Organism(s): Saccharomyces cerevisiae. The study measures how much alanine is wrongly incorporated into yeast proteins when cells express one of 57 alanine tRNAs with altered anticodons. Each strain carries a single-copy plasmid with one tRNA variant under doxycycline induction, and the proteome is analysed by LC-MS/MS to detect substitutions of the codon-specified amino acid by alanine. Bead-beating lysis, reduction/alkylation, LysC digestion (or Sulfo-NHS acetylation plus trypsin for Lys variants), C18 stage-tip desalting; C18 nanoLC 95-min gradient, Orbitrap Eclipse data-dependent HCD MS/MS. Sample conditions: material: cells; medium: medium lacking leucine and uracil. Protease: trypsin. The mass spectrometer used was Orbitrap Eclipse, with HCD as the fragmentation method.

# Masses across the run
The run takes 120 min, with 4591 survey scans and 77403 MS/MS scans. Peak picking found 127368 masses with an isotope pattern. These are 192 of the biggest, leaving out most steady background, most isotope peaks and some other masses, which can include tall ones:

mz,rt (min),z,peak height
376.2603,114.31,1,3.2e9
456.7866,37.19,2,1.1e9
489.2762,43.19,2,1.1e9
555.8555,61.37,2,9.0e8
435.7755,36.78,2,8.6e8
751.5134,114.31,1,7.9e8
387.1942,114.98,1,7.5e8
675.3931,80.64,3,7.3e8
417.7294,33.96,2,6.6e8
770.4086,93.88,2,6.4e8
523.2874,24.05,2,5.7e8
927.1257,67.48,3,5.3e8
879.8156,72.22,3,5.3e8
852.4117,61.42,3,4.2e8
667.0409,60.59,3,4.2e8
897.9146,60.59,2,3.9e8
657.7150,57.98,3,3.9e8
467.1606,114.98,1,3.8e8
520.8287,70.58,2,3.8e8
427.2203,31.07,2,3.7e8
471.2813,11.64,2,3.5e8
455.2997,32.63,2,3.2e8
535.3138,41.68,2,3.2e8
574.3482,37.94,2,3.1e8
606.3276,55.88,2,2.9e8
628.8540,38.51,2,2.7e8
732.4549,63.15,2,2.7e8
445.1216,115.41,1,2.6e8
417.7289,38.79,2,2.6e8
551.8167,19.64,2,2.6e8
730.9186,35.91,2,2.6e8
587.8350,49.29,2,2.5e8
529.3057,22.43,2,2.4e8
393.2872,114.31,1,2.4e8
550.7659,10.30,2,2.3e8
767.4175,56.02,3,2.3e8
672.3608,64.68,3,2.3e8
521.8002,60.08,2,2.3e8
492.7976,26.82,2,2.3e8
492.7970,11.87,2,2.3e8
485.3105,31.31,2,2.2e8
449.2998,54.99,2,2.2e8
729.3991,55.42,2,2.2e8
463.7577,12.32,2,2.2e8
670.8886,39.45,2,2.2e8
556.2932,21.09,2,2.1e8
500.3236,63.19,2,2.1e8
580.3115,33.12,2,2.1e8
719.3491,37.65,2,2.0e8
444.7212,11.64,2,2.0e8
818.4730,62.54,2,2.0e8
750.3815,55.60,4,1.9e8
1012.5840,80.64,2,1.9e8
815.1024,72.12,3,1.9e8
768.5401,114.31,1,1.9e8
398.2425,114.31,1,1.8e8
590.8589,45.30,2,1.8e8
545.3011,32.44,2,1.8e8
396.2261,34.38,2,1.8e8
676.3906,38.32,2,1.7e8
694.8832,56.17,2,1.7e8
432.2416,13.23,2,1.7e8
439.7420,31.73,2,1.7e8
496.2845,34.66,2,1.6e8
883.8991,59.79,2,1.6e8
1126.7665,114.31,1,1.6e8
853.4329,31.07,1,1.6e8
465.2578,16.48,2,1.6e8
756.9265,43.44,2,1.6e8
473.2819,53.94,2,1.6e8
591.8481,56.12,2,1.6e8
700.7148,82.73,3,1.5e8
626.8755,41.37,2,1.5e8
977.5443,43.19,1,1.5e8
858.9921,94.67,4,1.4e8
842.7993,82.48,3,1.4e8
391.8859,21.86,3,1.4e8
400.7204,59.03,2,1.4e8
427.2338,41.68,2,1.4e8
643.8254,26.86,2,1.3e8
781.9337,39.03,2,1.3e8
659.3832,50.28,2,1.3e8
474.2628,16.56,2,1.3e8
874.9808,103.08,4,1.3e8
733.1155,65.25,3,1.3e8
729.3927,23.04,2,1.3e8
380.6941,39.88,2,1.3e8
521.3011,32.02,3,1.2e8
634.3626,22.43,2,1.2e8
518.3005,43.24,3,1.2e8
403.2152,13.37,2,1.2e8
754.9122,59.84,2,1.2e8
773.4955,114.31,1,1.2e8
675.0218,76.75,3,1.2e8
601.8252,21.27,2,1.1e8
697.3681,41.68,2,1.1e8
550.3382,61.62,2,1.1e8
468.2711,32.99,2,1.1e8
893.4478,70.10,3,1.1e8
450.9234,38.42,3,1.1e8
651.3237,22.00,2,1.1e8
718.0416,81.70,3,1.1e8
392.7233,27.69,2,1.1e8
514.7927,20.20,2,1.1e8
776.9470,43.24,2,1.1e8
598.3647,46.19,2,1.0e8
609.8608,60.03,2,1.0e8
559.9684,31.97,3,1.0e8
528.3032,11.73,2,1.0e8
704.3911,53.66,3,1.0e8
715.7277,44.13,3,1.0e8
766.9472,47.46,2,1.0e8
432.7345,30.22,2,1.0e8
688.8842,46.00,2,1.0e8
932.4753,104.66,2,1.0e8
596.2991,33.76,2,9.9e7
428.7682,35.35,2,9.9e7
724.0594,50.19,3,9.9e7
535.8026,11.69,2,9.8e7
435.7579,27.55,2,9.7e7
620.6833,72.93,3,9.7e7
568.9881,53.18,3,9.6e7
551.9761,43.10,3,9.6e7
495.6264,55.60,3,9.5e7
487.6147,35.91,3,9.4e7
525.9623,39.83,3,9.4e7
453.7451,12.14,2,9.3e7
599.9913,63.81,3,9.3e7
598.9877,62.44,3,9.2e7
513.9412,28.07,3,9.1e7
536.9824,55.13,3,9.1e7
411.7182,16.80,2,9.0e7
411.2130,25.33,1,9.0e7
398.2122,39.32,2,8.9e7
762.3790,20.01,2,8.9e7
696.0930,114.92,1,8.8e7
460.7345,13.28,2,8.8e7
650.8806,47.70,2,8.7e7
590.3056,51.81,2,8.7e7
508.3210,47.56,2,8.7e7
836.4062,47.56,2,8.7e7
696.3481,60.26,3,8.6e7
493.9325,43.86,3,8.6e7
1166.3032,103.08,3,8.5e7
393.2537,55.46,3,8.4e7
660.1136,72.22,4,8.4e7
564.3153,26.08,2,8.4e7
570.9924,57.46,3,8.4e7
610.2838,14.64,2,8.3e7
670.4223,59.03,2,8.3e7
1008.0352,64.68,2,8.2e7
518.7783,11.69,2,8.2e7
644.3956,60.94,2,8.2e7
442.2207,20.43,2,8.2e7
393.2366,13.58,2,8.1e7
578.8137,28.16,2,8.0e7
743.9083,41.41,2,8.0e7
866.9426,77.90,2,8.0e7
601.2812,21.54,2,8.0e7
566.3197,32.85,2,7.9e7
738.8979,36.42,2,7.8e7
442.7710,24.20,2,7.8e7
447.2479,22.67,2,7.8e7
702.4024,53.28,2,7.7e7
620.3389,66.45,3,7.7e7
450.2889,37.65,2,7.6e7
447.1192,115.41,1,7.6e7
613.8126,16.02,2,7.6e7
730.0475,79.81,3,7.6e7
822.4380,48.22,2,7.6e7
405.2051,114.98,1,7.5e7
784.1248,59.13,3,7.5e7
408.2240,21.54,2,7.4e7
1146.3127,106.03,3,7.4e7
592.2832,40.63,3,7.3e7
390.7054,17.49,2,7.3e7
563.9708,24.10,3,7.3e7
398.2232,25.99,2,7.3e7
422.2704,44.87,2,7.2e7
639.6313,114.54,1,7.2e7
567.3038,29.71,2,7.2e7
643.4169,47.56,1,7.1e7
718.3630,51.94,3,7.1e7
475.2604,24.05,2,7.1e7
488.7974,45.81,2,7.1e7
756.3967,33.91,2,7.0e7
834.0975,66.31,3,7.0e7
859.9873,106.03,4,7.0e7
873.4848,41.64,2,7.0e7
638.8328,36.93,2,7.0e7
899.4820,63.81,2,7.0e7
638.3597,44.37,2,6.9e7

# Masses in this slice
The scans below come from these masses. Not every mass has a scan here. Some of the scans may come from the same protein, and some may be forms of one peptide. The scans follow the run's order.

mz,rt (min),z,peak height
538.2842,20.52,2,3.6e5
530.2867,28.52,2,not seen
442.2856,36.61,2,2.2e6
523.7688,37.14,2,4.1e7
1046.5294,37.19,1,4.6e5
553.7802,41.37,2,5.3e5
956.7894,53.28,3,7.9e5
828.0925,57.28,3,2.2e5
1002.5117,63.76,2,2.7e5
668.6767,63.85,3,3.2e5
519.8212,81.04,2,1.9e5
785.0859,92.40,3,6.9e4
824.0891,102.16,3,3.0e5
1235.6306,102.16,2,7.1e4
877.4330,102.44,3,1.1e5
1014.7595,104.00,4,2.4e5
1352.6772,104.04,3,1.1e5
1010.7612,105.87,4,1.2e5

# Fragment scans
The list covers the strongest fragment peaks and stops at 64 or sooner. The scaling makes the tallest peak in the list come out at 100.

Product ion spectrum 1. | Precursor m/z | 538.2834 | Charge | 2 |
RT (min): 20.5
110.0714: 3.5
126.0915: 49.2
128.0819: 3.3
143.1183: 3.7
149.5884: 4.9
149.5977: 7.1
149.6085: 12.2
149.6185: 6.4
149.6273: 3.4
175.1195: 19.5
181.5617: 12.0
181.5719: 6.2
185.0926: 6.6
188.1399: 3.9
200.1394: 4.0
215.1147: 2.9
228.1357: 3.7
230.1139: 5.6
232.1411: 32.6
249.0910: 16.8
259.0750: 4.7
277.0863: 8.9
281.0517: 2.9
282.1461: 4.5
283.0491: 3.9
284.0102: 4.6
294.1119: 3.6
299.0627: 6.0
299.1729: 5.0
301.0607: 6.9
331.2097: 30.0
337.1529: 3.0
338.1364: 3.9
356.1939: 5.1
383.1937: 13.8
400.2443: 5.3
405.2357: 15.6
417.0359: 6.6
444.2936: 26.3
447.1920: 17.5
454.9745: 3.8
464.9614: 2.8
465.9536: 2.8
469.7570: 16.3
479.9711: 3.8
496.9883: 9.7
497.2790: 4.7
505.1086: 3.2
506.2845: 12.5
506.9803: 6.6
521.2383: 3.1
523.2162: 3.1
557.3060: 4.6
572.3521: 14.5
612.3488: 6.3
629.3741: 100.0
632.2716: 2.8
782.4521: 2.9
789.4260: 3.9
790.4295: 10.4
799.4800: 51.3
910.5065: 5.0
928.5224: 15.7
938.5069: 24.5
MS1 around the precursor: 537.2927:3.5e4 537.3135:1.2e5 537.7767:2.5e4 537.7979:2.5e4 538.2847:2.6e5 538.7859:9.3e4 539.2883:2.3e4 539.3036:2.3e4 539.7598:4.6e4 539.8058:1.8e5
Candidate: M(ox)EK(ac)GQIVGR
Est. probability: 99%
Source protein: Alcohol dehydrogenase 1 (ADH1, P00330)
Fragment assignments:
| m/z | ion |
|---|---|
| 126.0915 | imm(K(ac)-NH3) |
| 143.1183 | imm(K(ac)) |
| 175.1195 | y1+ |
| 200.1394 | int. K(ac)G-CO |
| 215.1147 | y2-NH3+ |
| 228.1357 | int. K(ac)G |
| 232.1411 | y2+ |
| 249.0910 | a2+ |
| 259.0750 | b2-H2O+ |
| 277.0863 | b2+ |
| 299.1729 | int. GQI |
| 331.2097 | y3+ |
| 356.1939 | int. K(ac)GQ |
| 383.1937 | b3-CH4SO+ |
| 400.2443 | y7++ |
| 444.2936 | y4+ |
| 447.1920 | b3+ |
| 506.2845 | precursor-CH4SO++ |
| 572.3521 | y5+ |
| 612.3488 | y6-NH3+ |
| 629.3741 | y6+ |
| 632.2716 | b5+ |
| 782.4521 | y7-NH3+ |
| 799.4800 | y7+ |
| 910.5065 | y8-H2O+ |
| 928.5224 | y8+ |

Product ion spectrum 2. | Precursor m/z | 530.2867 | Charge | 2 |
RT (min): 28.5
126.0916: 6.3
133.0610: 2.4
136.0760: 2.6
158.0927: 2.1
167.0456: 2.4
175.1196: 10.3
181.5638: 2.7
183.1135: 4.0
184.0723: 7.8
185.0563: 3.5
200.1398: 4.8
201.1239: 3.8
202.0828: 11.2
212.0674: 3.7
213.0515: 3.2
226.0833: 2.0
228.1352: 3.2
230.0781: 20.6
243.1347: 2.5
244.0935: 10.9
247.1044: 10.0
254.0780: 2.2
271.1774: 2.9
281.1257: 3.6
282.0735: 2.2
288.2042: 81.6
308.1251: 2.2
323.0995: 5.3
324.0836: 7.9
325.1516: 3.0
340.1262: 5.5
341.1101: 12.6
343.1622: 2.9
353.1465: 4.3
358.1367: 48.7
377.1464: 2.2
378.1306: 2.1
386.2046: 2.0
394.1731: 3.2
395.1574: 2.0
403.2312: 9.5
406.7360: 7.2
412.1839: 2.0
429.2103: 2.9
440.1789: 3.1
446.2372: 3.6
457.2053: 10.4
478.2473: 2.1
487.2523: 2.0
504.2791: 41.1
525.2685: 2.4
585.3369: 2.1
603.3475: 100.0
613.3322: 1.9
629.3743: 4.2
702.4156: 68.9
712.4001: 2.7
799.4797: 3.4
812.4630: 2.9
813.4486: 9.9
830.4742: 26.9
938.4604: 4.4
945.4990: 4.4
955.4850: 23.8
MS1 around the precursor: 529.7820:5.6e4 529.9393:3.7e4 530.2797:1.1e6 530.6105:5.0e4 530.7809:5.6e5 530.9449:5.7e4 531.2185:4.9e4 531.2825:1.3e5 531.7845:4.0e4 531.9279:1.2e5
Relative to scan 1, this peptide measures about 15.99 Da lighter. The peaks in common include that scan's y1+, y6+ and y7+.
Candidate: MEK(ac)GQIVGR
Est. probability: 65%
Close rivals: DNINKVAER selected as M+1 - 5%
More than one peptide fits the precursor and some of the fragments.
Source protein: Alcohol dehydrogenase 1 (ADH1, P00330), if the peptide is right
Fragment assignments for the first candidate:
| m/z | ion |
|---|---|
| 126.0916 | imm(K(ac)-NH3) |
| 158.0927 | y1-NH3+ |
| 175.1196 | y1+ |
| 629.3743 | y6+ |
| 799.4797 | y7+ |
Likely also present: NDQVVTDLR (2+, m/z 530.28): b2+ 230.0781, y2+ 288.2042, b3+ 358.1367, y3+ 403.2312, b4+ 457.2053, y4+ 504.2791, y5+ 603.3475, y6+ 702.4156, y7+ 830.4742, y8+ 945.4990

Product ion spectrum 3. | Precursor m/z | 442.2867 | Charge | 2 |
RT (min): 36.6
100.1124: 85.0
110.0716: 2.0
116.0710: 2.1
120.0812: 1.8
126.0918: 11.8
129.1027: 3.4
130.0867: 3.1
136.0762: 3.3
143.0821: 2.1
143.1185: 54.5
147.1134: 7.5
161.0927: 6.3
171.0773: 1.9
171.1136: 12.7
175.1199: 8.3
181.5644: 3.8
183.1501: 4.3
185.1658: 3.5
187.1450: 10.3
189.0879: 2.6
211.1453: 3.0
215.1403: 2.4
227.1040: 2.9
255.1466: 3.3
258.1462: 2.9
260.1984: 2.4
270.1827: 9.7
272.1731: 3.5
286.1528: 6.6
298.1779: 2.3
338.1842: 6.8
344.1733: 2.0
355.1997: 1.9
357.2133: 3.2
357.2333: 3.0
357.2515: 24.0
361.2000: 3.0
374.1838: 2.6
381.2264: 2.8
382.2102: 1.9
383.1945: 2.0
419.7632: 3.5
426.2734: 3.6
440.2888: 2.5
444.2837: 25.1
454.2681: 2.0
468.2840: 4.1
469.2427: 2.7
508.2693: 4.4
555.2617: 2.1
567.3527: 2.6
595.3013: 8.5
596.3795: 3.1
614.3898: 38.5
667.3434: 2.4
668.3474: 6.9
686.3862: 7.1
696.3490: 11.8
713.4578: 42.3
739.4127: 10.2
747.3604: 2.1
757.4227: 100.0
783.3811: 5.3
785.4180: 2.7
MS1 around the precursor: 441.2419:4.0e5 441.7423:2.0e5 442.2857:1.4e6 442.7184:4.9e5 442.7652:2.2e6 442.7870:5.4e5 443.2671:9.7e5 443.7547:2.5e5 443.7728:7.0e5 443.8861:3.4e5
Candidate: GLVK(ac)SPIK
Est. probability: 99%
Source protein: Alcohol dehydrogenase 1 (ADH1, P00330) (or a close relative)
Fragment assignments:
| m/z | ion |
|---|---|
| 126.0918 | imm(K(ac)-NH3) |
| 129.1027 | y1-H2O+ |
| 130.0867 | y1-NH3+ |
| 143.1185 | a2+ |
| 147.1134 | y1+ |
| 171.1136 | b2+ |
| 260.1984 | y2+ |
| 270.1827 | b3+ |
| 298.1779 | int. SPI |
| 355.1997 | int. K(ac)SP |
| 357.2133 | int. VK(ac)S |
| 357.2333 | y6++ |
| 357.2515 | y3+ |
| 426.2734 | y4-H2O+ |
| 440.2888 | b4+ |
| 444.2837 | y4+ |
| 454.2681 | int. VK(ac)SP |
| 468.2840 | int. K(ac)SPI |
| 596.3795 | y5-H2O+ |
| 614.3898 | y5+ |
| 713.4578 | y6+ |
Likely also present: TSTSFWR (2+, m/z 442.72): y1+ 175.1199, b2+ 189.0879, y2+ 361.2000, y3+ 508.2693, y4+ 595.3013, y5+ 696.3490, y6+ 783.3811

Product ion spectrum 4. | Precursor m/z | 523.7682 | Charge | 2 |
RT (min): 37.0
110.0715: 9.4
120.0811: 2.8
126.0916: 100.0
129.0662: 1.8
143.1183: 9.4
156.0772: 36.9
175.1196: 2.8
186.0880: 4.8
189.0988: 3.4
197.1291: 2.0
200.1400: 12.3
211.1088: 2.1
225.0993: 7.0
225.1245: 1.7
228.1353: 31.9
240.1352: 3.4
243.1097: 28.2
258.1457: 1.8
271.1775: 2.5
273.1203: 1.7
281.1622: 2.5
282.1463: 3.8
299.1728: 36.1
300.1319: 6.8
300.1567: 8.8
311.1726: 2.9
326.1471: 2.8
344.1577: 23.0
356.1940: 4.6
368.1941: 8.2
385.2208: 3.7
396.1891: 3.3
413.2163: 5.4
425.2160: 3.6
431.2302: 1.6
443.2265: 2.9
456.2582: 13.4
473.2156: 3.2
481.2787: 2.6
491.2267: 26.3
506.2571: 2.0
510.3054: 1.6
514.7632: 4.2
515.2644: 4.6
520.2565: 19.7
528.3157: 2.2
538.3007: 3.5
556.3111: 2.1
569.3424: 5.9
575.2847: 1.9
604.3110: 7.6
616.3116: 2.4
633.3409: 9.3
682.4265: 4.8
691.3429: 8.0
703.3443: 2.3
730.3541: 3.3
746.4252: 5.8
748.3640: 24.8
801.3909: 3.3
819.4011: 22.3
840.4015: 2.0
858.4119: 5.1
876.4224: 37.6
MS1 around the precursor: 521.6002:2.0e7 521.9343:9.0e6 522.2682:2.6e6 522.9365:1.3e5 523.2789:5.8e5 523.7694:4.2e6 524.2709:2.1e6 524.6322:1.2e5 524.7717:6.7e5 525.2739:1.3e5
Candidate: K(ac)GAGSIFTSH
Est. probability: 99%
Source protein: Large ribosomal subunit protein uL2B (RPL2B, P0CX46)
Fragment assignments:
| m/z | ion |
|---|---|
| 110.0715 | imm(H) |
| 120.0811 | imm(F) |
| 126.0916 | imm(K(ac)-NH3) |
| 129.0662 | int. GA |
| 143.1183 | a1+ |
| 156.0772 | y1+ |
| 186.0880 | int. GAG |
| 200.1400 | a2+ |
| 211.1088 | b2-NH3+ |
| 225.0993 | y2-H2O+ |
| 228.1353 | b2+ |
| 240.1352 | int. GSI-H2O |
| 243.1097 | y2+ |
| 258.1457 | int. GSI |
| 271.1775 | a3+ |
| 273.1203 | int. GAGS |
| 281.1622 | b3-H2O+ |
| 282.1463 | b3-NH3+ |
| 299.1728 | b3+ |
| 326.1471 | y3-H2O+ |
| 344.1577 | y3+ |
| 356.1940 | b4+ |
| 425.2160 | b5-H2O+ |
| 443.2265 | b5+ |
| 473.2156 | y4-H2O+ |
| 491.2267 | y4+ |
| 514.7632 | precursor-H2O++ |
| 515.2644 | precursor-H2O++ iso1 |
| 528.3157 | a6+ |
| 538.3007 | b6-H2O+ |
| 556.3111 | b6+ |
| 604.3110 | y5+ |
| 691.3429 | y6+ |
| 730.3541 | y7-H2O+ |
| 748.3640 | y7+ |
| 801.3909 | y8-H2O+ |
| 819.4011 | y8+ |
| 858.4119 | y9-H2O+ |
| 876.4224 | y9+ |

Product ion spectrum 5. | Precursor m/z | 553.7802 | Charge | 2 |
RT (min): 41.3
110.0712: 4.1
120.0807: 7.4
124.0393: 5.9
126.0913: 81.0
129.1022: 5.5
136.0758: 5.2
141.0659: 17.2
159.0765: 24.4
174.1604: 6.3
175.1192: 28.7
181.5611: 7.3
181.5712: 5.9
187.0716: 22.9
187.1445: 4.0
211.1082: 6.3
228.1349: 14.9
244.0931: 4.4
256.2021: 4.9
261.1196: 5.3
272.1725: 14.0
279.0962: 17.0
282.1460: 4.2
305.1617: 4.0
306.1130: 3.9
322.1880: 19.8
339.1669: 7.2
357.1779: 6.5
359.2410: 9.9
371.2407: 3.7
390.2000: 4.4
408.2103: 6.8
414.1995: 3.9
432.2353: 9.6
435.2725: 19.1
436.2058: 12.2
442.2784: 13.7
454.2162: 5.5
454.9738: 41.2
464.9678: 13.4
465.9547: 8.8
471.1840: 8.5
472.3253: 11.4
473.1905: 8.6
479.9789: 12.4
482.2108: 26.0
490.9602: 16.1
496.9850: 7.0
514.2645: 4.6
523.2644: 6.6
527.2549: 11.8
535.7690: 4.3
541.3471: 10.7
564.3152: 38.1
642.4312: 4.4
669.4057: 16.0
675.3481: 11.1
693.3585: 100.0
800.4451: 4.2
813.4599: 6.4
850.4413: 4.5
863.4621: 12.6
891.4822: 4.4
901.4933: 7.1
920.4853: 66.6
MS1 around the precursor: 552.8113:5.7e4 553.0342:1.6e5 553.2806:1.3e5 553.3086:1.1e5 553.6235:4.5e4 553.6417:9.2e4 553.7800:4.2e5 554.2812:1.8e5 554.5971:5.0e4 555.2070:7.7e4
Candidate: GEGK(ac)EELFR
Est. probability: 99%
Source protein: Alcohol dehydrogenase 1 (ADH1, P00330)
Fragment assignments:
| m/z | ion |
|---|---|
| 120.0807 | imm(F) |
| 126.0913 | imm(K(ac)-NH3) |
| 159.0765 | a2+ |
| 175.1192 | y1+ |
| 187.0716 | b2+ |
| 228.1349 | int. GK(ac) |
| 244.0931 | b3+ |
| 305.1617 | y2-NH3+ |
| 322.1880 | y2+ |
| 339.1669 | int. EGK(ac)-H2O |
| 357.1779 | int. EGK(ac) |
| 390.2000 | int. ELF |
| 414.1995 | b4+ |
| 432.2353 | y6++ |
| 435.2725 | y3+ |
| 564.3152 | y4+ |
| 675.3481 | y5-H2O+ |
| 693.3585 | y5+ |
| 863.4621 | y6+ |
| 920.4853 | y7+ |

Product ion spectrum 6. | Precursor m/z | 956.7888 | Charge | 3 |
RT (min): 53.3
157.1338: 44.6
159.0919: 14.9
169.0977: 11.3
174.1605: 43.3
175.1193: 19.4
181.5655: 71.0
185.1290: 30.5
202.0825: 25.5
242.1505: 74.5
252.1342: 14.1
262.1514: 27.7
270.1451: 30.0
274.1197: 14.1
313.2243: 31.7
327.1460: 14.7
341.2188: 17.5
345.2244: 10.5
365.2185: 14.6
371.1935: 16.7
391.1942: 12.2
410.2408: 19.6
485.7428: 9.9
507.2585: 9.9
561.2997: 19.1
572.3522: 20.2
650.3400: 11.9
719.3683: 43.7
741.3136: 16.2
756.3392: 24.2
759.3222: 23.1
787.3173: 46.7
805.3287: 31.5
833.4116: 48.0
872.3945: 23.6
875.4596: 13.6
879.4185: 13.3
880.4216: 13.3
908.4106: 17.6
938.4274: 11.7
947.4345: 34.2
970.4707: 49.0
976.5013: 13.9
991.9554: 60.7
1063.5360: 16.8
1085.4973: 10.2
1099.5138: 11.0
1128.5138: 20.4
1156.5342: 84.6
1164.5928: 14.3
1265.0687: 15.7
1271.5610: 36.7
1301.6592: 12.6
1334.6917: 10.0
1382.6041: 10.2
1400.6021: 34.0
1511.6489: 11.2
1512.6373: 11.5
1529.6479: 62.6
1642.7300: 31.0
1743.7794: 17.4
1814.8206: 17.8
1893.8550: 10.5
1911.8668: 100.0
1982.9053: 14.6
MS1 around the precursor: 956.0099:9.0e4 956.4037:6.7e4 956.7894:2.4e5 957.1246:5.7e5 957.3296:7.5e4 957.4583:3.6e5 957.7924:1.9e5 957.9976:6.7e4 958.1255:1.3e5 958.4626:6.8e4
Candidate: AIGVNSASWAPATIEEDGEHNGTK(ac)ESR
Est. probability: 99%
Source protein: Protein transport protein SEC13 (SEC13, Q04491)
Fragment assignments:
| m/z | ion |
|---|---|
| 157.1338 | a2+ |
| 159.0919 | imm(W) |
| 169.0977 | int. AP |
| 175.1193 | y1+ |
| 185.1290 | b2+ |
| 202.0825 | int. NS |
| 242.1505 | b3+ |
| 252.1342 | int. PAT-H2O |
| 262.1514 | y2+ |
| 270.1451 | int. PAT |
| 274.1197 | int. SW |
| 313.2243 | a4+ |
| 341.2188 | b4+ |
| 391.1942 | y3+ |
| 485.7428 | y8++ |
| 561.2997 | y4+ |
| 719.3683 | y6+ |
| 833.4116 | y7+ |
| 872.3945 | y15++ |
| 947.4345 | y17-H2O++ |
| 970.4707 | y8+ |
| 991.9554 | y18++ |
| 1099.5138 | y9+ |
| 1128.5138 | y20++ |
| 1156.5342 | y10+ |
| 1271.5610 | y11+ |
| 1382.6041 | y12-H2O+ |
| 1400.6021 | y12+ |
| 1511.6489 | y13-H2O+ |
| 1529.6479 | y13+ |
| 1642.7300 | y14+ |
| 1743.7794 | y15+ |
| 1814.8206 | y16+ |
| 1893.8550 | y17-H2O+ |
| 1911.8668 | y17+ |
| 1982.9053 | y18+ |

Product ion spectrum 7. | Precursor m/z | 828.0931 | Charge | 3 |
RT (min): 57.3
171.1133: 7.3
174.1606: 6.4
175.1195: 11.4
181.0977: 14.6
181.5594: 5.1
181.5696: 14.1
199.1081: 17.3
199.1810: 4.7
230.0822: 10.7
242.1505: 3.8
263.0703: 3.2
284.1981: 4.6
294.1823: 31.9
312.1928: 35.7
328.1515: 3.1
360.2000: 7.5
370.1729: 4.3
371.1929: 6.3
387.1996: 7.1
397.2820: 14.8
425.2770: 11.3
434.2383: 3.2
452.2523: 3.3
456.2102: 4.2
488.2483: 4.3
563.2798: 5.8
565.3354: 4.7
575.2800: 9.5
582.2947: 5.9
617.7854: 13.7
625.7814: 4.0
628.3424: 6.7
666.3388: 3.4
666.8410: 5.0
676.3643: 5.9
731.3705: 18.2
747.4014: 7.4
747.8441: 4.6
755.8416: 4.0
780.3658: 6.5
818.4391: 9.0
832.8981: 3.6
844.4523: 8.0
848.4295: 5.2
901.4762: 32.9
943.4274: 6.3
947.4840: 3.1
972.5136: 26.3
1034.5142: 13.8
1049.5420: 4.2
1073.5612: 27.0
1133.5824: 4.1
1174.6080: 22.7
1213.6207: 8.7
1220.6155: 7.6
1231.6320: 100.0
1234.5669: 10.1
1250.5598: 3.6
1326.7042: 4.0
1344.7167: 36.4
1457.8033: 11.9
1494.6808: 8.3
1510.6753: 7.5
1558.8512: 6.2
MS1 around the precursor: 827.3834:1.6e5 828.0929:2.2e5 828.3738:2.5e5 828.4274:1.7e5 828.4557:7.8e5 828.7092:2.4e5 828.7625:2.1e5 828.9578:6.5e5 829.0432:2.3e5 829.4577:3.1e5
Candidate: K(ac)ATDGGAHGVINVSVSEAAIEASTR
Est. probability: 90%
Source protein: Alcohol dehydrogenase 1 (ADH1, P00330)
Fragment assignments:
| m/z | ion |
|---|---|
| 175.1195 | y1+ |
| 242.1505 | b2+ |
| 434.2383 | y4+ |
| 563.2798 | y5+ |
| 582.2947 | b12++ |
| 666.3388 | b14-H2O++ |
| 666.8410 | b14-H2O++ iso1 |
| 676.3643 | y6+ |
| 747.4014 | y7+ |
| 780.3658 | b8+ |
| 818.4391 | y8+ |
| 947.4840 | y9+ |
| 1034.5142 | y10+ |
| 1049.5420 | b11+ |
| 1133.5824 | y11+ |
| 1220.6155 | y12+ |

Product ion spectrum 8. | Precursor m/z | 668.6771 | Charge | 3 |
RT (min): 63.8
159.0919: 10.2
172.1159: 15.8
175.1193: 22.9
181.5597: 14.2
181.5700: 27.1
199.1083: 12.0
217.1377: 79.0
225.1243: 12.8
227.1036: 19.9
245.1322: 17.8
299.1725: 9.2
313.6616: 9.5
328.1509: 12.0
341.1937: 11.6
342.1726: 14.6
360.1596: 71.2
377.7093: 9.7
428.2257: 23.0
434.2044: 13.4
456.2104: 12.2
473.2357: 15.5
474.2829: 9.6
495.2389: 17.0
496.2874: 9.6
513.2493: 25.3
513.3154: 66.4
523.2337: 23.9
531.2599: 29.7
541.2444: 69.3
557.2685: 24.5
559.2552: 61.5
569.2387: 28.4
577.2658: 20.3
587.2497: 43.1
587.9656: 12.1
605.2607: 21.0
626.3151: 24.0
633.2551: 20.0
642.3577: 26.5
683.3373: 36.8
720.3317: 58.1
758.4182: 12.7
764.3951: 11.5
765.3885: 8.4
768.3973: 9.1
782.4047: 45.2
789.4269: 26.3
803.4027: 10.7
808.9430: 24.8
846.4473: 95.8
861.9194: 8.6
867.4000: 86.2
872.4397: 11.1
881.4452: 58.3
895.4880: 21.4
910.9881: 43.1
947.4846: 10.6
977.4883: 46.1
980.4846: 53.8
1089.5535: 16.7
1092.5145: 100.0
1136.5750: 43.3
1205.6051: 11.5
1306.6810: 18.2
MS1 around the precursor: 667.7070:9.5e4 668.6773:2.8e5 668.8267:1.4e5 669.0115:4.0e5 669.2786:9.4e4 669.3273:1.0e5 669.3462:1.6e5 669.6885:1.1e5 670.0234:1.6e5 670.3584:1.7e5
Candidate: (ac)-SIPETQK(ac)GVIFYESHGK
Est. probability: 99%
Source protein: Alcohol dehydrogenase 1 (ADH1, P00330)
Fragment assignments:
| m/z | ion |
|---|---|
| 225.1243 | b2-H2O+ |
| 328.1509 | int. PET |
| 341.1937 | y3+ |
| 428.2257 | y4+ |
| 434.2044 | y7++ |
| 456.2104 | int. PETQ |
| 557.2685 | y5+ |
| 587.9656 | y15+++ |
| 626.3151 | int. PETQK(ac) |
| 683.3373 | int. PETQK(ac)G |
| 720.3317 | y6+ |
| 768.3973 | y13++ |
| 867.4000 | y7+ |
| 872.4397 | y15-H2O++ |
| 881.4452 | y15++ |
| 980.4846 | y8+ |
| 1136.5750 | y10+ |
| 1306.6810 | y11+ |

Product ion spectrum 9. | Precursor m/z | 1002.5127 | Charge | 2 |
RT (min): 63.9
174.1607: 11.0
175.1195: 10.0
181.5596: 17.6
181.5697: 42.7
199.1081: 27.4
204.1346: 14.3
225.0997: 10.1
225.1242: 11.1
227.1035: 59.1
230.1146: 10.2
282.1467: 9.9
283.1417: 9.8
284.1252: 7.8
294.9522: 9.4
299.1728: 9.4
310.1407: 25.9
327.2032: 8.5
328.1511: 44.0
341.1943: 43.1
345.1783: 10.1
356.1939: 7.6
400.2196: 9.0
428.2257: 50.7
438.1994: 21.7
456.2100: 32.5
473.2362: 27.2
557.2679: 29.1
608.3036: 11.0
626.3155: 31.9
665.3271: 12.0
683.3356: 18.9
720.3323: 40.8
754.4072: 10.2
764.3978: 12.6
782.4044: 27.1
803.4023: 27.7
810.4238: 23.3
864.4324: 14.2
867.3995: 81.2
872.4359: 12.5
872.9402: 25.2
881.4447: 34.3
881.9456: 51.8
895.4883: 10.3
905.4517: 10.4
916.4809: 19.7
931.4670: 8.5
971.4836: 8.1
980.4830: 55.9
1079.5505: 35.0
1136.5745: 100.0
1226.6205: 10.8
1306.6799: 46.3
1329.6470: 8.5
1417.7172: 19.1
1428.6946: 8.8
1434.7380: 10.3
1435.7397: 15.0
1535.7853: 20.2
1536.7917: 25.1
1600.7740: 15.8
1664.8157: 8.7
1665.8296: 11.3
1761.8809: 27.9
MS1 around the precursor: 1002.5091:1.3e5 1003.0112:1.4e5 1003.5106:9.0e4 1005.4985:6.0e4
Same neutral mass as scan 8, in a different charge state and at about the same time. Recurring here: scan 8's y4+, y5+, y6+, y7+, y8+, y10+, y11+ and y15++.
Candidate: (ac)-SIPETQK(ac)GVIFYESHGK
Est. probability: 99%
Source protein: Alcohol dehydrogenase 1 (ADH1, P00330)
Fragment assignments:
| m/z | ion |
|---|---|
| 199.1081 | int. PE-CO |
| 204.1346 | y2+ |
| 225.0997 | int. SH |
| 225.1242 | b2-H2O+ |
| 227.1035 | int. PE |
| 230.1146 | int. TQ |
| 299.1728 | int. QK(ac) |
| 310.1407 | int. PET-H2O |
| 327.2032 | int. K(ac)GV |
| 328.1511 | int. PET |
| 341.1943 | y3+ |
| 356.1939 | int. QK(ac)G |
| 400.2196 | int. TQK(ac) |
| 428.2257 | y4+ |
| 456.2100 | int. PETQ |
| 557.2679 | y5+ |
| 626.3155 | int. PETQK(ac) |
| 683.3356 | int. PETQK(ac)G |
| 720.3323 | y6+ |
| 867.3995 | y7+ |
| 872.4359 | y15-H2O++ |
| 872.9402 | y15-H2O++ iso1 |
| 881.4447 | y15++ |
| 881.9456 | y15++ iso1 |
| 980.4830 | y8+ |
| 1079.5505 | y9+ |
| 1136.5745 | y10+ |
| 1306.6799 | y11+ |
| 1417.7172 | y12-NH3+ |
| 1434.7380 | y12+ |
| 1435.7397 | y12+ iso1 |
| 1535.7853 | y13+ |
| 1536.7917 | y13+ iso1 |
| 1664.8157 | y14+ |
| 1665.8296 | y14+ iso1 |
| 1761.8809 | y15+ |

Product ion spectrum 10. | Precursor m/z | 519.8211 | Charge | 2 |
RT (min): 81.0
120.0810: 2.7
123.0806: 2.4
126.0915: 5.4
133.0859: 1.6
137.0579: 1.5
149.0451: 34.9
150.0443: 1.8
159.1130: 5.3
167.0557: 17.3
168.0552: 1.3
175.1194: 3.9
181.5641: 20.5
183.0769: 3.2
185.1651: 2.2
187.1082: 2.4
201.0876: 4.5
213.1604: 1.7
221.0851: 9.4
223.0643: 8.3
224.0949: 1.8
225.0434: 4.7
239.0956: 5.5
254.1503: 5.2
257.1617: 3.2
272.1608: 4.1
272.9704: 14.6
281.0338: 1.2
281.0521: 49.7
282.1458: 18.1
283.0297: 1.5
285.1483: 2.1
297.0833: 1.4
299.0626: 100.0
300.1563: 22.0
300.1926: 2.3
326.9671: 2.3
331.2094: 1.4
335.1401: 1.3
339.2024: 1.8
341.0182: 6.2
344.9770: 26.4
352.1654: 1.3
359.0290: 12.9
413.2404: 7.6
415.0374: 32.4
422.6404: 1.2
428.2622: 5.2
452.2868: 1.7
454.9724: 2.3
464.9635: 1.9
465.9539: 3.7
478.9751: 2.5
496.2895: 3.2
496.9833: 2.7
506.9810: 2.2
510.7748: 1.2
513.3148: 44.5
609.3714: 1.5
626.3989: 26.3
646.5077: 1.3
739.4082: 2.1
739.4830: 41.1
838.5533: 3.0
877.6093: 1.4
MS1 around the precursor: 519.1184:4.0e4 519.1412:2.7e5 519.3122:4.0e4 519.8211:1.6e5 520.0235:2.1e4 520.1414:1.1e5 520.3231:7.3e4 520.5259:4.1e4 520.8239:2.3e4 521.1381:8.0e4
Candidate: (ac)-ASVLLPQLR
Est. probability: 99%
Source protein: Spliceosomal protein DIB1 (DIB1, Q06819)
Fragment assignments:
| m/z | ion |
|---|---|
| 175.1194 | y1+ |
| 183.0769 | b2-H2O+ |
| 201.0876 | b2+ |
| 257.1617 | y4++ |
| 272.1608 | a3+ |
| 282.1458 | b3-H2O+ |
| 300.1563 | b3+ |
| 300.1926 | int. SVL |
| 339.2024 | int. LPQ |
| 413.2404 | b4+ |
| 452.2868 | int. LLPQ |
| 496.2895 | y4-NH3+ |
| 513.3148 | y4+ |
| 609.3714 | y5-NH3+ |
| 626.3989 | y5+ |
| 739.4830 | y6+ |
| 838.5533 | y7+ |

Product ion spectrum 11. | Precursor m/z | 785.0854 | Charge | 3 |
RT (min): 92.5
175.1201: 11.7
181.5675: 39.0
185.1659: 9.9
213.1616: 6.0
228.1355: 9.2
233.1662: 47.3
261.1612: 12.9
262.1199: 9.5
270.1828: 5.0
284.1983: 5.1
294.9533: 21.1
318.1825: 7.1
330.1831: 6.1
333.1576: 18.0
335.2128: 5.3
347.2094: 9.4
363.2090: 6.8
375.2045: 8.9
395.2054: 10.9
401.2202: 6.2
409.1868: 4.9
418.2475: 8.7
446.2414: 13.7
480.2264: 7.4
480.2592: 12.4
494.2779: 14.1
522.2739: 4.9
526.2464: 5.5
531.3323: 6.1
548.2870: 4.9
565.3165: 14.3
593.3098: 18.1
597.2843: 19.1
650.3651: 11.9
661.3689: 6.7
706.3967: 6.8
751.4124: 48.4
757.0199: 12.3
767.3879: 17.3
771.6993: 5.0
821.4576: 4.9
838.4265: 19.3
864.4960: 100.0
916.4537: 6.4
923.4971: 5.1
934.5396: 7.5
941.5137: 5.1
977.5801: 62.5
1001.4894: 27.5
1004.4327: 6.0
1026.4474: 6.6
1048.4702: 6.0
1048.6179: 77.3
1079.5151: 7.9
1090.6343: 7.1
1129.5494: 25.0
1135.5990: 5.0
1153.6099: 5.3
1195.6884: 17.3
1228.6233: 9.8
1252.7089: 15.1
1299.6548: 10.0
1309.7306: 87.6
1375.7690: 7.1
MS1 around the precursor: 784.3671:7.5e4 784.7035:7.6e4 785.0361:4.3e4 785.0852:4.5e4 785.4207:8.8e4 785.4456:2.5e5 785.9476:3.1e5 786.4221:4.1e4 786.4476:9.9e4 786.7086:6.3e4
Candidate: VAISGAAGGLGSLAVQYAK(ac)AMGYR
Est. probability: 99%
Source protein: Alcohol dehydrogenase 1 (ADH1, P00330)
Fragment assignments:
| m/z | ion |
|---|---|
| 175.1201 | y1+ |
| 284.1983 | b3+ |
| 395.2054 | y3+ |
| 526.2464 | y4+ |
| 597.2843 | y5+ |
| 767.3879 | y6+ |
| 838.4265 | y7+ |
| 923.4971 | b12-H2O+ |
| 941.5137 | b12+ |
| 1001.4894 | y8+ |
| 1129.5494 | y9+ |
| 1228.6233 | y10+ |
| 1299.6548 | y11+ |

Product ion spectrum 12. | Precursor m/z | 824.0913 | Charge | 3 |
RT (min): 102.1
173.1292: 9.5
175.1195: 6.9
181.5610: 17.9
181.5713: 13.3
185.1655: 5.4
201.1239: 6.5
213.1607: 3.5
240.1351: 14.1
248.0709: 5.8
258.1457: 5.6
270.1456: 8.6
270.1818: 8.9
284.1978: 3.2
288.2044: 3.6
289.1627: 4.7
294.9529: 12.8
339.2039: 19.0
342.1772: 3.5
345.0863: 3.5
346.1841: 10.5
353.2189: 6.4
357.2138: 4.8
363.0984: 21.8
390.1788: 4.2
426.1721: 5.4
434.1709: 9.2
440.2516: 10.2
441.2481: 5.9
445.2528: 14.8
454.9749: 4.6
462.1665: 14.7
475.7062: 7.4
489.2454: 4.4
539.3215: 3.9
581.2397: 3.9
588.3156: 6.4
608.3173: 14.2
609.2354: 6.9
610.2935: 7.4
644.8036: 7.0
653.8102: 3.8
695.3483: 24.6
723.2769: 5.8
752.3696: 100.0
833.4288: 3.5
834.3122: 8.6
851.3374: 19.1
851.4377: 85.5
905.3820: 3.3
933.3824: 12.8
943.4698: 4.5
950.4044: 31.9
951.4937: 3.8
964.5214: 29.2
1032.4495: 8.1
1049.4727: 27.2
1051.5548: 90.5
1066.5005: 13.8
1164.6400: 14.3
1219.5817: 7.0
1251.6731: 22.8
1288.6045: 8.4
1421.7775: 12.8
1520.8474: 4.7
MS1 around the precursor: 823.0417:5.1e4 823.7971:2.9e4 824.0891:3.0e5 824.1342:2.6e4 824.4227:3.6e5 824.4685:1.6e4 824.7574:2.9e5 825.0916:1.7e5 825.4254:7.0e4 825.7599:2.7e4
Candidate: C(cam)SDVFNQVVK(ac)SISIVGSYVGNR
Est. probability: 99%
Source protein: Alcohol dehydrogenase 1 (ADH1, P00330)
Fragment assignments:
| m/z | ion |
|---|---|
| 173.1292 | int. SI-CO |
| 175.1195 | y1+ |
| 185.1655 | int. IV-CO |
| 201.1239 | int. SI |
| 213.1607 | int. IV |
| 240.1351 | int. K(ac)S-H2O |
| 248.0709 | b2+ |
| 258.1457 | int. K(ac)S |
| 270.1818 | int. VK(ac) |
| 289.1627 | y2+ |
| 339.2039 | int. VK(ac)S-H2O |
| 342.1772 | int. NQV |
| 345.0863 | b3-H2O+ |
| 346.1841 | y3+ |
| 357.2138 | int. VK(ac)S |
| 363.0984 | b3+ |
| 390.1788 | int. FNQ |
| 434.1709 | a4+ |
| 441.2481 | int. NQVV |
| 445.2528 | y4+ |
| 462.1665 | b4+ |
| 489.2454 | int. VFNQ |
| 581.2397 | a5+ |
| 608.3173 | y5+ |
| 609.2354 | b5+ |
| 610.2935 | b10++ |
| 644.8036 | b11-H2O++ |
| 653.8102 | b11++ |
| 695.3483 | y6+ |
| 723.2769 | b6+ |
| 752.3696 | y7+ |
| 833.4288 | y8-H2O+ |
| 834.3122 | b7-NH3+ |
| 851.3374 | b7+ |
| 851.4377 | y8+ |
| 933.3824 | b8-NH3+ |
| 950.4044 | b8+ |
| 964.5214 | y9+ |
| 1032.4495 | b9-NH3+ |
| 1049.4727 | b9+ |
| 1051.5548 | y10+ |
| 1164.6400 | y11+ |
| 1219.5817 | b10+ |
| 1251.6731 | y12+ |
| 1288.6045 | b11-H2O+ |
| 1421.7775 | y13+ |
| 1520.8474 | y14+ |

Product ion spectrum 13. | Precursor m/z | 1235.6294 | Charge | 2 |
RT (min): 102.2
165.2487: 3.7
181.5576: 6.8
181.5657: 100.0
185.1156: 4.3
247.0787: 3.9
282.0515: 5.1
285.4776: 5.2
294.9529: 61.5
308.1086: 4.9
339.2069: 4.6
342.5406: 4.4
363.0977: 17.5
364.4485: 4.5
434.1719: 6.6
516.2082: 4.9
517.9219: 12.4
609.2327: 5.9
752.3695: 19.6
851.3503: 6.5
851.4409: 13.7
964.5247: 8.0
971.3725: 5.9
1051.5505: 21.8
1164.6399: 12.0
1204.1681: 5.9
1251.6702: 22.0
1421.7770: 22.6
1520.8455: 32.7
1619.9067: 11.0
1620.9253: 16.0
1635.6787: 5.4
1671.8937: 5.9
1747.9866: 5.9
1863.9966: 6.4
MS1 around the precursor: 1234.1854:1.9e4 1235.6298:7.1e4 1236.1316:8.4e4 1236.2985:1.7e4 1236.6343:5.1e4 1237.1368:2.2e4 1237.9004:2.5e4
Same neutral mass as scan 12, in a different charge state and at about the same time. Shared peaks include that scan's y7+, y8+, y9+, y10+, y11+, y12+, y13+ and y14+.
Candidate: C(cam)SDVFNQVVK(ac)SISIVGSYVGNR
Est. probability: 99%
Source protein: Alcohol dehydrogenase 1 (ADH1, P00330)
Fragment assignments:
| m/z | ion |
|---|---|
| 363.0977 | b3+ |
| 609.2327 | b5+ |
| 752.3695 | y7+ |
| 851.4409 | y8+ |
| 964.5247 | y9+ |
| 1051.5505 | y10+ |
| 1164.6399 | y11+ |
| 1251.6702 | y12+ |
| 1421.7770 | y13+ |
| 1520.8455 | y14+ |
| 1619.9067 | y15+ |
| 1747.9866 | y16+ |

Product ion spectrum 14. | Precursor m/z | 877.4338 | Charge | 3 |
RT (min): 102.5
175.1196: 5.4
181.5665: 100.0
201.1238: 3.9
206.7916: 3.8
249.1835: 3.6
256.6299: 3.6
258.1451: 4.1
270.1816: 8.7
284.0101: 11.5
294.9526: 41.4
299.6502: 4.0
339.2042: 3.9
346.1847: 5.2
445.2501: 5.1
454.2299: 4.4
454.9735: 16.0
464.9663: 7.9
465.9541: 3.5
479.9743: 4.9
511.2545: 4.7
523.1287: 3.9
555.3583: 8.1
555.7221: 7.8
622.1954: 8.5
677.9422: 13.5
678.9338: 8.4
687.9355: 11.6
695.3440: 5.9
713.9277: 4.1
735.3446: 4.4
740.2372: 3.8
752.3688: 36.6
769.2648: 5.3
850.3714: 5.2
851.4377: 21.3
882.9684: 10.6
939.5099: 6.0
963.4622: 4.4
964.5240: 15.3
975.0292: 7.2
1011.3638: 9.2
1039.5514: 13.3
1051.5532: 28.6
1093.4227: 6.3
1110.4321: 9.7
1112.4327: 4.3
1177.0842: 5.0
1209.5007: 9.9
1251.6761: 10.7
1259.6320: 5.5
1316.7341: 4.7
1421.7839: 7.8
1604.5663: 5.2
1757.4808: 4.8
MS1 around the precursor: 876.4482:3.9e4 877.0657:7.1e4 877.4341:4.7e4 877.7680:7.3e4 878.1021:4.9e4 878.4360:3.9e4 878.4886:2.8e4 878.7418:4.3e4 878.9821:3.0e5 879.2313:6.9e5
Against scan 12, this peptide measures about 160.03 Da heavier. The peaks in common include that scan's y4+, y6+, y7+, y8+, y9+, y10+, y12+ and y13+. Shifted by that mass: that scan's b3+ to 523.1287 (b4+ here), b4+ to 622.1954 (b5+ here), b5+ to 769.2648 (b6+ here), b7+ to 1011.3638 (b8+ here), b8+ to 1110.4321 (b9+ here).
Candidate: C(cam)C(cam)SDVFNQVVK(ac)SISIVGSYVGNR
Est. probability: 99%
Source protein: Alcohol dehydrogenase 1 (ADH1, P00330)
Fragment assignments:
| m/z | ion |
|---|---|
| 175.1196 | y1+ |
| 270.1816 | int. IVG |
| 346.1847 | y3+ |
| 445.2501 | y4+ |
| 523.1287 | b4+ |
| 622.1954 | b5+ |
| 695.3440 | y6+ |
| 735.3446 | y7-NH3+ |
| 752.3688 | y7+ |
| 769.2648 | b6+ |
| 851.4377 | y8+ |
| 964.5240 | y9+ |
| 1011.3638 | b8+ |
| 1051.5532 | y10+ |
| 1093.4227 | b9-NH3+ |
| 1110.4321 | b9+ |
| 1209.5007 | b10+ |
| 1251.6761 | y12+ |
| 1421.7839 | y13+ |

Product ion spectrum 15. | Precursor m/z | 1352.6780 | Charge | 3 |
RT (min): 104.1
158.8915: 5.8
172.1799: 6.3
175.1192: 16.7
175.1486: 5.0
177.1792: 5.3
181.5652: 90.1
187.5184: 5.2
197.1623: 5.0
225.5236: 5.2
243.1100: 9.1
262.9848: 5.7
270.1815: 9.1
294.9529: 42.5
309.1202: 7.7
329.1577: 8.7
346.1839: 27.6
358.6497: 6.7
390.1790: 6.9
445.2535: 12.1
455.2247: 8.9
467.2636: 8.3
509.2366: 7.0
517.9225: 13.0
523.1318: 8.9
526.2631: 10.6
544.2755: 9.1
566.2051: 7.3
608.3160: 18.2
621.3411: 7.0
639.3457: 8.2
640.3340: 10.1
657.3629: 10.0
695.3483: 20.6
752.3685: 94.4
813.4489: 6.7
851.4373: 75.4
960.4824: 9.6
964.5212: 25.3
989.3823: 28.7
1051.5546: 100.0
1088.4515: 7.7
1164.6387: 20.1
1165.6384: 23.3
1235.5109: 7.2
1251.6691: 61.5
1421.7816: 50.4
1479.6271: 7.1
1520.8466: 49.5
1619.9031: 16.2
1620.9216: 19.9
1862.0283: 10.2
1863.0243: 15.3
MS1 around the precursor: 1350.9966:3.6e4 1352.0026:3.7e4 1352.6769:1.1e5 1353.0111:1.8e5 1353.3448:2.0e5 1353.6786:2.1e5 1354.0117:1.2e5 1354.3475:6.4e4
Compared with scan 14, this peptide measures about 1425.73 Da heavier. Recurring here: scan 14's y4+, y6+, y7+, y8+, y9+, y10+, y12+ and y13+.
Candidate: ANGTTVLVGM(ox)PAGAK(ac)C(cam)C(cam)SDVFNQVVK(ac)SISIVGSYVGNR
Est. probability: 85%
Source protein: Alcohol dehydrogenase 1 (ADH1, P00330)
Fragment assignments:
| m/z | ion |
|---|---|
| 175.1192 | y1+ |
| 243.1100 | b3+ |
| 270.1815 | int. VK(ac) |
| 329.1577 | y3-NH3+ |
| 346.1839 | y3+ |
| 390.1790 | int. FNQ |
| 445.2535 | y4+ |
| 467.2636 | int. PAGAK(ac) |
| 523.1318 | int. C(cam)C(cam)SD |
| 526.2631 | b6-H2O+ |
| 544.2755 | b6+ |
| 608.3160 | y5+ |
| 639.3457 | b7-H2O+ |
| 640.3340 | b7-NH3+ |
| 657.3629 | b7+ |
| 695.3483 | y6+ |
| 752.3685 | y7+ |
| 813.4489 | b9+ |
| 851.4373 | y8+ |
| 960.4824 | b10+ |
| 964.5212 | y9+ |
| 1051.5546 | y10+ |
| 1164.6387 | y11+ |
| 1165.6384 | y11+ iso1 |
| 1251.6691 | y12+ |
| 1421.7816 | y13+ |
| 1520.8466 | y14+ |
| 1619.9031 | y15+ |
| 1862.0283 | y17+ |
| 1863.0243 | y17+ iso1 |

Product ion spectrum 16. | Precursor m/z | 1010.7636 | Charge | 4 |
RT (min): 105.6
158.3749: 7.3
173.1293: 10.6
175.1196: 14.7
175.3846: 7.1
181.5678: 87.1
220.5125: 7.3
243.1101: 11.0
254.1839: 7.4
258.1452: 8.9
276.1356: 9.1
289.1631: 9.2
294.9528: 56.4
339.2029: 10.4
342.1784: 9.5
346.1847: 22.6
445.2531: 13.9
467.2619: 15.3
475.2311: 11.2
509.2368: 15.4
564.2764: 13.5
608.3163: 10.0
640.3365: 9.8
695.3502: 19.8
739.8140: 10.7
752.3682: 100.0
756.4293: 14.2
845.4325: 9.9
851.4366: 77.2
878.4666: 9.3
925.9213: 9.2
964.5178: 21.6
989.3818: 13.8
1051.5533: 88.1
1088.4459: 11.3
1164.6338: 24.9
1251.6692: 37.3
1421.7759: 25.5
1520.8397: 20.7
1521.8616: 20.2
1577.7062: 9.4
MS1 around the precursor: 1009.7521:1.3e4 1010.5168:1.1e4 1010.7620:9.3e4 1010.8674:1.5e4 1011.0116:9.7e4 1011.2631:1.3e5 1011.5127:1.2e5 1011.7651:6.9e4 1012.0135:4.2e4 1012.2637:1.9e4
Candidate: ANGTTVLVGMPAGAK(ac)C(cam)C(cam)SDVFNQVVK(ac)SISIVGSYVGNR
Est. probability: 35%
Source protein: Alcohol dehydrogenase 1 (ADH1, P00330), if the peptide is right
Fragment assignments:
| m/z | ion |
|---|---|
| 175.1196 | y1+ |
| 243.1101 | b3+ |
| 258.1452 | int. K(ac)S |
| 289.1631 | y2+ |
| 342.1784 | int. NQV |
| 346.1847 | y3+ |
| 445.2531 | y4+ |
| 467.2619 | int. PAGAK(ac) |
| 608.3163 | y5+ |
| 640.3365 | b7-NH3+ |
| 695.3502 | y6+ |
| 752.3682 | y7+ |
| 756.4293 | b8+ |
| 851.4366 | y8+ |
| 964.5178 | y9+ |
| 1051.5533 | y10+ |
| 1164.6338 | y11+ |
| 1251.6692 | y12+ |
| 1421.7759 | y13+ |
| 1520.8397 | y14+ |

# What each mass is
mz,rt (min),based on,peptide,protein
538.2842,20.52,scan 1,M(ox)EK(ac)GQIVGR,ADH1
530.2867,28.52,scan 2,MEK(ac)GQIVGR (uncertain),"ADH1, if the peptide is right"
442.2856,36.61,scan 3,GLVK(ac)SPIK,ADH1 (or a close relative)
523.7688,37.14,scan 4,K(ac)GAGSIFTSH,RPL2B
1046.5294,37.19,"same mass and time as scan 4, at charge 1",K(ac)GAGSIFTSH,RPL2B
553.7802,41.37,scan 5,GEGK(ac)EELFR,ADH1
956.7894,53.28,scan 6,AIGVNSASWAPATIEEDGEHNGTK(ac)ESR,SEC13
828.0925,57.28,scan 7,K(ac)ATDGGAHGVINVSVSEAAIEASTR,ADH1
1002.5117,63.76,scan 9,(ac)-SIPETQK(ac)GVIFYESHGK,ADH1
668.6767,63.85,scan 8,(ac)-SIPETQK(ac)GVIFYESHGK,ADH1
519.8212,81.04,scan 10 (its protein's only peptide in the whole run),(ac)-ASVLLPQLR,DIB1 (rests on one peptide)
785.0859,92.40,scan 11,VAISGAAGGLGSLAVQYAK(ac)AMGYR,ADH1
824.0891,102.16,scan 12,C(cam)SDVFNQVVK(ac)SISIVGSYVGNR,ADH1
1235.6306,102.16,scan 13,C(cam)SDVFNQVVK(ac)SISIVGSYVGNR,ADH1
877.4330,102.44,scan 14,C(cam)C(cam)SDVFNQVVK(ac)SISIVGSYVGNR,ADH1
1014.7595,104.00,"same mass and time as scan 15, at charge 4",ANGTTVLVGM(ox)PAGAK(ac)C(cam)C(cam)SDVFNQVVK(ac)SISIVGSYVGNR,ADH1
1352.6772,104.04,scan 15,ANGTTVLVGM(ox)PAGAK(ac)C(cam)C(cam)SDVFNQVVK(ac)SISIVGSYVGNR,ADH1
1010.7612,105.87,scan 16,ANGTTVLVGMPAGAK(ac)C(cam)C(cam)SDVFNQVVK(ac)SISIVGSYVGNR (only a guess),"ADH1, if the peptide is right"

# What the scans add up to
- Scans 1, 3, 5, 7, 8, 9, 11, 12, 13, 14 and 15: 9 peptides of Alcohol dehydrogenase 1 (ADH1, P00330). These scans cover residues 2-18, 174-197, 204-212, 234-258, 262-299, 312-319 and 333-341 of its 348 residues. 1 of the peptides could also come from a close relative. Scans 2 and 16 may belong here too.